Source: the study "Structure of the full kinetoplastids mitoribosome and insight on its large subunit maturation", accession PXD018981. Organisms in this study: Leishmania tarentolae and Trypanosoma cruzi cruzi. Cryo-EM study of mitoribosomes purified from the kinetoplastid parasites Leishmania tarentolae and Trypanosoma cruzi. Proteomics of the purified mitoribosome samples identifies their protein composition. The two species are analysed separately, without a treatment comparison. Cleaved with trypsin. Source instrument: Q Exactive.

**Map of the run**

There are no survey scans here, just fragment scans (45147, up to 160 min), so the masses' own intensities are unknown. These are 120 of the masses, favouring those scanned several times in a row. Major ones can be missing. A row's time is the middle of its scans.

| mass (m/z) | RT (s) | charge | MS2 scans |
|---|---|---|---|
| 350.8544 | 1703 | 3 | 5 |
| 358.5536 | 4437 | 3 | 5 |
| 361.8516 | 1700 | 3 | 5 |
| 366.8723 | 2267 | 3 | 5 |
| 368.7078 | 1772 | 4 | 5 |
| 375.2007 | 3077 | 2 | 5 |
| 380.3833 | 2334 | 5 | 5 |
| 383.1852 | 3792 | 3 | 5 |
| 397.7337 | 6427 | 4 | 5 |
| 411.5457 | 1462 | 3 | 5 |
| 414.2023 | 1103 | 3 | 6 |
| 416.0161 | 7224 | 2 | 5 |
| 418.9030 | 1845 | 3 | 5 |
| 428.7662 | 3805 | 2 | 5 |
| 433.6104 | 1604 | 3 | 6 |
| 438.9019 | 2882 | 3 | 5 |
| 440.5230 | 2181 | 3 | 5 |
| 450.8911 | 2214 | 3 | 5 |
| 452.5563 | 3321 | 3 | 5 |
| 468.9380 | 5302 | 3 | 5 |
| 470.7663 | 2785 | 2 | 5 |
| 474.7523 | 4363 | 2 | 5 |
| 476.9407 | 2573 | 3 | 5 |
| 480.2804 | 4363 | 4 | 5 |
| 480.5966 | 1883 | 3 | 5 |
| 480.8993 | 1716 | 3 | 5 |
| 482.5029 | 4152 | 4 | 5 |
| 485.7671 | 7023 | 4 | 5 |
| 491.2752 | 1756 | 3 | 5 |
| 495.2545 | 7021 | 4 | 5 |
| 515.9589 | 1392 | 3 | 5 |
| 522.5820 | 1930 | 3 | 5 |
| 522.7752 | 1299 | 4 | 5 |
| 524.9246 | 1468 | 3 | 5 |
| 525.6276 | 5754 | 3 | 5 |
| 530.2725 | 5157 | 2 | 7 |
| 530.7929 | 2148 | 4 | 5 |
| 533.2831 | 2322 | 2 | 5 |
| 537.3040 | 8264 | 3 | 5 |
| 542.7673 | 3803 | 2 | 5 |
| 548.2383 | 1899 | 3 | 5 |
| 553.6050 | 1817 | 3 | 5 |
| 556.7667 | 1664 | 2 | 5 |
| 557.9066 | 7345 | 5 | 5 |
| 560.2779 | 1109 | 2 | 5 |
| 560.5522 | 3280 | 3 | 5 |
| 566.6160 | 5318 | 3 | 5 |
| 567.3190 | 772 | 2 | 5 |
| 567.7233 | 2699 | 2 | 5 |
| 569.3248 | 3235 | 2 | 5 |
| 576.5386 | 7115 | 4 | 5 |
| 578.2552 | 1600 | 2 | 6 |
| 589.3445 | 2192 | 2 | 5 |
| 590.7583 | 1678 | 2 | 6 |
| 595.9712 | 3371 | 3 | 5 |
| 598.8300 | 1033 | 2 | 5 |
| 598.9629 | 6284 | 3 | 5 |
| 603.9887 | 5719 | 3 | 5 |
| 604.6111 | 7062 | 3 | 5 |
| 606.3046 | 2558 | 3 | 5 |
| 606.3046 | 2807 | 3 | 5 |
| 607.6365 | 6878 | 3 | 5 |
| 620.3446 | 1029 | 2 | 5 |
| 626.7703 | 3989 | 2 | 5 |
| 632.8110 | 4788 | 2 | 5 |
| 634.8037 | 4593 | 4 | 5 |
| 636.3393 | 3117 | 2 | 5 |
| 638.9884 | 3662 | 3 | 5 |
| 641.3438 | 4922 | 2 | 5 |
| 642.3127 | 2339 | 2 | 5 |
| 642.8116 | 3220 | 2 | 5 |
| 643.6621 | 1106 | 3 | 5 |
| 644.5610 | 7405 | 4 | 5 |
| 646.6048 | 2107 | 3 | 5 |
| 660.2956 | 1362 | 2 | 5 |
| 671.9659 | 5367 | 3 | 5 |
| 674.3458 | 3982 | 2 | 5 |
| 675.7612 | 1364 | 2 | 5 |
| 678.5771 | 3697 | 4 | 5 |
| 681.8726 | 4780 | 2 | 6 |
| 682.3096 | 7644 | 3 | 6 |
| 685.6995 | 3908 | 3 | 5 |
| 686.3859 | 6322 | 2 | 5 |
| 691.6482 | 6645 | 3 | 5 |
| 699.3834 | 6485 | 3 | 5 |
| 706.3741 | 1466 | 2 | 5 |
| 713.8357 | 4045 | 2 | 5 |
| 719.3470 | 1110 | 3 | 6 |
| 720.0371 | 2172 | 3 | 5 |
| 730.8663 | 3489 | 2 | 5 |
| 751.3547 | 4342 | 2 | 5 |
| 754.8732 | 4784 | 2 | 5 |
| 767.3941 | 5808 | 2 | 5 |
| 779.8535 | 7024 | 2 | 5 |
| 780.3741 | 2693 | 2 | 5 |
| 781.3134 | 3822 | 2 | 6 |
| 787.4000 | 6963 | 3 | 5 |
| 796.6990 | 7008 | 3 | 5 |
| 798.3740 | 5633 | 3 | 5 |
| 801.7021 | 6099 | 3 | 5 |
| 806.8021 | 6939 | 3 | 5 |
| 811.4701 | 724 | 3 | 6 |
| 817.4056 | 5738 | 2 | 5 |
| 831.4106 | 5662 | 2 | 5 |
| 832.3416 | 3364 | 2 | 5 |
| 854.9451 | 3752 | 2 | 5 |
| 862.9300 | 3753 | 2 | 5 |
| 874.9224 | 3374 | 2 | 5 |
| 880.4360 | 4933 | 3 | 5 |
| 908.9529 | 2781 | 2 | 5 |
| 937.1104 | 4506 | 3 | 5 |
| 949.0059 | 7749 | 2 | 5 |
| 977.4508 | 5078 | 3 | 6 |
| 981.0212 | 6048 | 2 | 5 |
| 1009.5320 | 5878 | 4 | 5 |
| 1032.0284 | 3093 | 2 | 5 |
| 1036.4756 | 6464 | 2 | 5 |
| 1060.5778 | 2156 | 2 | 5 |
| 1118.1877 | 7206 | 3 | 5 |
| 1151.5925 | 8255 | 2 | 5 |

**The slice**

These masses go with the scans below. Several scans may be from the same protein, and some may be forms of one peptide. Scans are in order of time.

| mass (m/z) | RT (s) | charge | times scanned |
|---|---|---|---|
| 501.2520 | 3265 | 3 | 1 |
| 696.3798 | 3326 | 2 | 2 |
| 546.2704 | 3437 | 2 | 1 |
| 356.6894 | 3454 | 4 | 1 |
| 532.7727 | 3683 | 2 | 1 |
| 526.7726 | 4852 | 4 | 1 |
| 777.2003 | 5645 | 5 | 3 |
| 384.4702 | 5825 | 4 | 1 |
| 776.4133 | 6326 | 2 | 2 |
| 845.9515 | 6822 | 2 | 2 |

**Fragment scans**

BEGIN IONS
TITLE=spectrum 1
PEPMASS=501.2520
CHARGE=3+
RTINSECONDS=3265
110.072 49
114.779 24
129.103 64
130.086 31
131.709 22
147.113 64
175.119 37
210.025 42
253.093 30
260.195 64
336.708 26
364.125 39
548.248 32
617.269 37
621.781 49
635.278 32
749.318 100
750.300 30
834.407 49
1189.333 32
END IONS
Annotated peaks: 110.072 = imm. H; 129.103 = y1-18; 130.086 = y1-17; 147.113 = y1; 253.093 = int. HD; 260.195 = y2; 548.248 = b4; 617.269 = b5-18; 621.781 = b10^2; 635.278 = b5; 749.318 = b6
Top candidate: RFEDSNIQHDIK - good, 90%
Protein: Putative heat shock 70 kDa protein, mitochondrial (C3747_249g19, A0A2V2VMC7, Trypanosoma cruzi)

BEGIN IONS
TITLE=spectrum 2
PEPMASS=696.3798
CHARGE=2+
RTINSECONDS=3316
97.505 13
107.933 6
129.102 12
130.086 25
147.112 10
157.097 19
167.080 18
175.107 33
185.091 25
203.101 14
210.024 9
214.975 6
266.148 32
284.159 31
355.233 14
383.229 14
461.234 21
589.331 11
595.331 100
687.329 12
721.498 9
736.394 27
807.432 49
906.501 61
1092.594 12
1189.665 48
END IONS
Annotated peaks: 129.102 = y1-18; 130.086 = y1-17; 147.112 = y1; 175.107 = a2; 185.091 = b2-18; 203.101 = b2; 266.148 = int. PSV-18; 284.159 = int. PSV; 383.229 = int. PSVV; 461.234 = y4; 589.331 = y5; 595.331 = y11^2; 736.394 = y6; 807.432 = y7; 906.501 = y8; 1092.594 = y10; 1189.665 = y11
Top candidate: TTPSVVAFKGQEK - firm, 99%
Protein: Putative heat shock 70 kDa protein, mitochondrial (C3747_249g19, A0A2V2VMC7, Trypanosoma cruzi)

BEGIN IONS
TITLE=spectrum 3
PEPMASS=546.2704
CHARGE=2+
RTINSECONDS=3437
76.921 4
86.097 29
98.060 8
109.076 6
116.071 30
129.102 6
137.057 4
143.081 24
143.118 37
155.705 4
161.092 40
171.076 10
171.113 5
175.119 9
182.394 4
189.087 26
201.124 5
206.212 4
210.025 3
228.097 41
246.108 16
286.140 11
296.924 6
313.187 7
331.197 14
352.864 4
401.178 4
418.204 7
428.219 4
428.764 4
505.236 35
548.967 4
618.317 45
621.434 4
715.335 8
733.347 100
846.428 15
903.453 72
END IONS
Annotated peaks: 86.097 = imm. L/I; 143.118 = int. GI-28; 161.092 = a2; 171.076 = b2-18; 171.113 = int. GI; 175.119 = y1; 189.087 = b2; 201.124 = int. LS; 228.097 = b3-18; 246.108 = b3; 286.140 = int. GID; 401.178 = y3-17; 418.204 = y3; 505.236 = y4; 618.317 = y5; 715.335 = y6-18; 733.347 = y6; 846.428 = y7; 903.453 = y8
Top candidate: STGIDLSNER - firm, 99%
Protein: Putative heat shock 70 kDa protein, mitochondrial (C3747_249g19, A0A2V2VMC7, Trypanosoma cruzi)

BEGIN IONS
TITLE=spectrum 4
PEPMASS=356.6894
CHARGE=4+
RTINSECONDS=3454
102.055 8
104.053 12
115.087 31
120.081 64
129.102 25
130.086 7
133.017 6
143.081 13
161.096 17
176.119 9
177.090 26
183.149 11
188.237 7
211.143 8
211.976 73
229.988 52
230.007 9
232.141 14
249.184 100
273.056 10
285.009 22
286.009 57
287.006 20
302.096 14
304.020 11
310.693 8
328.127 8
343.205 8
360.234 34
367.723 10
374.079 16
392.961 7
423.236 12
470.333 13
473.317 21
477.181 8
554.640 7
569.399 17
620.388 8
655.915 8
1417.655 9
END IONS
Annotated peaks: 102.055 = imm. E; 104.053 = imm. M; 120.081 = imm. F; 129.102 = y1-18; 130.086 = y1-17; 310.693 = y5^2; 343.205 = y3-17; 360.234 = y3; 367.723 = y6^2; 423.236 = y7-18^2; 473.317 = y4; 620.388 = y5
Top candidate: MKETAENFLGRK - good, 90%
Protein: Putative heat shock 70 kDa protein, mitochondrial (C3747_249g19, A0A2V2VMC7, Trypanosoma cruzi)

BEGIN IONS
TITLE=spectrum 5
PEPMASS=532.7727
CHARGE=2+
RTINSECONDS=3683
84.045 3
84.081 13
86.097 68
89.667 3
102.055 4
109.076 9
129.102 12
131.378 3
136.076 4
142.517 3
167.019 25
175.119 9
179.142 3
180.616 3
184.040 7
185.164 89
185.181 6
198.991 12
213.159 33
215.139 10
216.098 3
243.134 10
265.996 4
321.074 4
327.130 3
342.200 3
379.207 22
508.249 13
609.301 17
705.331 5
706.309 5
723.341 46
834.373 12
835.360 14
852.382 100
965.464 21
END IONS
Annotated peaks: 84.045 = imm. E-18; 86.097 = imm. L/I; 102.055 = imm. E; 175.119 = y1; 185.164 = a2; 213.159 = b2; 215.139 = int. LE-28; 216.098 = int. NT; 243.134 = int. LE; 342.200 = b3; 379.207 = y3; 508.249 = y4; 609.301 = y5; 705.331 = y6-18; 706.309 = y6-17; 723.341 = y6; 834.373 = y7-18; 835.360 = y7-17; 852.382 = y7; 965.464 = y8
Top candidate: VLENTEGFR - firm, 99%
Protein: Putative heat shock 70 kDa protein, mitochondrial (C3747_249g19, A0A2V2VMC7, Trypanosoma cruzi)

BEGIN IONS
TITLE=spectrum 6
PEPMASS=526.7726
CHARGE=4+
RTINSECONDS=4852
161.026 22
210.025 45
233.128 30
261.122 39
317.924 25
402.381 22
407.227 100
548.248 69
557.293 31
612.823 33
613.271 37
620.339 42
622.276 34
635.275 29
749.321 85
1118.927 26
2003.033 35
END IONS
Annotated peaks: 233.128 = int. PY-28; 261.122 = int. PY; 407.227 = y3; 548.248 = b4; 612.823 = y10-17^2; 613.271 = b10-17^2; 620.339 = y5; 635.275 = b5; 749.321 = b6
Top candidate: RFEDSNIQHDIKNVPYK with an M+1 precursor - good, 90%
Protein: Putative heat shock 70 kDa protein, mitochondrial (C3747_249g19, A0A2V2VMC7, Trypanosoma cruzi)

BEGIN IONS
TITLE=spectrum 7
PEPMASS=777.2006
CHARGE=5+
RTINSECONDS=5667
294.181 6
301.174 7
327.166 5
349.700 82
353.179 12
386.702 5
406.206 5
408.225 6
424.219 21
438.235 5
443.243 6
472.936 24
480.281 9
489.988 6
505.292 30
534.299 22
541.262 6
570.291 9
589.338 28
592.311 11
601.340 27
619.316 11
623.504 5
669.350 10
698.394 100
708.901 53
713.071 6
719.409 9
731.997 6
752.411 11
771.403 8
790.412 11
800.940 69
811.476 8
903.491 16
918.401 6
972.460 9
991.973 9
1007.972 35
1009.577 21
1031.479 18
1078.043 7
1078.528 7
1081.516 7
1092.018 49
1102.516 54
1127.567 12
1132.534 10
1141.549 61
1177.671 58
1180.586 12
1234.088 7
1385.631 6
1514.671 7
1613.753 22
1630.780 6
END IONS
Annotated peaks: no assignments
Top candidate: not identified

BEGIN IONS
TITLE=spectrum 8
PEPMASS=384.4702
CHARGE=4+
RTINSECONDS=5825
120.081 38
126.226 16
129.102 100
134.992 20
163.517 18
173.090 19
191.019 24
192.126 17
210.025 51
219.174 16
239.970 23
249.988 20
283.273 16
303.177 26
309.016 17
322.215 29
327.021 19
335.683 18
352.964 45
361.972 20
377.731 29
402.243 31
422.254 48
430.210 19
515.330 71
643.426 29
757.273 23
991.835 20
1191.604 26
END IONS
Annotated peaks: 120.081 = imm. F; 303.177 = y2; 322.215 = y5^2; 377.731 = y6-18^2; 402.243 = y3; 422.254 = y7^2; 515.330 = y4; 643.426 = y5
Top candidate: SKFESLAEKLVQR - good, 90%
Protein: Putative heat shock 70 kDa protein, mitochondrial (C3747_249g19, A0A2V2VMC7, Trypanosoma cruzi)

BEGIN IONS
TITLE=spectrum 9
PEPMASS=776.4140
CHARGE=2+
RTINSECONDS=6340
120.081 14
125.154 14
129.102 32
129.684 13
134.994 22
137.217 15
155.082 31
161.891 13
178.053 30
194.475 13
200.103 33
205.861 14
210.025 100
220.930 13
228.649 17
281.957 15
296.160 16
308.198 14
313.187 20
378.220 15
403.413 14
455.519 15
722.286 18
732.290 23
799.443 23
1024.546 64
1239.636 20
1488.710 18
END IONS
Annotated peaks: 120.081 = imm. F; 129.102 = y1-18; 200.103 = b2; 296.160 = b3-17; 313.187 = b3; 1024.546 = y9; 1239.636 = y11
Top candidate: QAITNPQSTFFAVK - good, 90%
Protein: Putative heat shock 70 kDa protein, mitochondrial (C3747_249g19, A0A2V2VMC7, Trypanosoma cruzi)

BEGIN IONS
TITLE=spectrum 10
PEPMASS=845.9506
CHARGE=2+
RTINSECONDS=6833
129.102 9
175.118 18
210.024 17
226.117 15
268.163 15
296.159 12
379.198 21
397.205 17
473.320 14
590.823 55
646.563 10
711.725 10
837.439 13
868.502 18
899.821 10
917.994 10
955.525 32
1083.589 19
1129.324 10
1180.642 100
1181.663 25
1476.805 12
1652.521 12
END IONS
Annotated peaks: 175.118 = y1; 226.117 = int. PQ; 268.163 = a3; 296.159 = b3; 379.198 = b4-18; 397.205 = b4; 473.320 = y4; 590.823 = y10^2; 837.439 = precursor-17^2; 868.502 = y7; 955.525 = y8; 1083.589 = y9; 1180.642 = y10
Top candidate: [Gln->pyro-Glu]-QAITNPQSTFFAVKR - firm, 99%
Protein: Putative heat shock 70 kDa protein, mitochondrial (C3747_249g19, A0A2V2VMC7, Trypanosoma cruzi)

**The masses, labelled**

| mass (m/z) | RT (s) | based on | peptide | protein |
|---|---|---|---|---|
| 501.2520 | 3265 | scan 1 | RFEDSNIQHDIK | Putative heat shock 70 kDa protein, mitochondrial (A0A2V2VMC7) |
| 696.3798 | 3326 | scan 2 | TTPSVVAFKGQEK | Putative heat shock 70 kDa protein, mitochondrial (A0A2V2VMC7) |
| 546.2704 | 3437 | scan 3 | STGIDLSNER | Putative heat shock 70 kDa protein, mitochondrial (A0A2V2VMC7) |
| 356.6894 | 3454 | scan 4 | MKETAENFLGRK | Putative heat shock 70 kDa protein, mitochondrial (A0A2V2VMC7) |
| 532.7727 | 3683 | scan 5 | VLENTEGFR | Putative heat shock 70 kDa protein, mitochondrial (A0A2V2VMC7) |
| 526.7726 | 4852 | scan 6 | RFEDSNIQHDIKNVPYK with an M+1 precursor | Putative heat shock 70 kDa protein, mitochondrial (A0A2V2VMC7) |
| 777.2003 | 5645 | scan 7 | unknown | - |
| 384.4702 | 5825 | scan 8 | SKFESLAEKLVQR | Putative heat shock 70 kDa protein, mitochondrial (A0A2V2VMC7) |
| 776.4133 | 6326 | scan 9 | QAITNPQSTFFAVK | Putative heat shock 70 kDa protein, mitochondrial (A0A2V2VMC7) |
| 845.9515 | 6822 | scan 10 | [Gln->pyro-Glu]-QAITNPQSTFFAVKR | Putative heat shock 70 kDa protein, mitochondrial (A0A2V2VMC7) |

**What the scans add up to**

- Scans 1, 2, 3, 4, 5, 6, 8, 9 and 10: 9 peptides of Putative heat shock 70 kDa protein, mitochondrial (C3747_249g19, A0A2V2VMC7, Trypanosoma cruzi). These scans cover residues 51-72, 81-95, 100-116, 148-159, 267-276 and 323-335 of its 655 residues.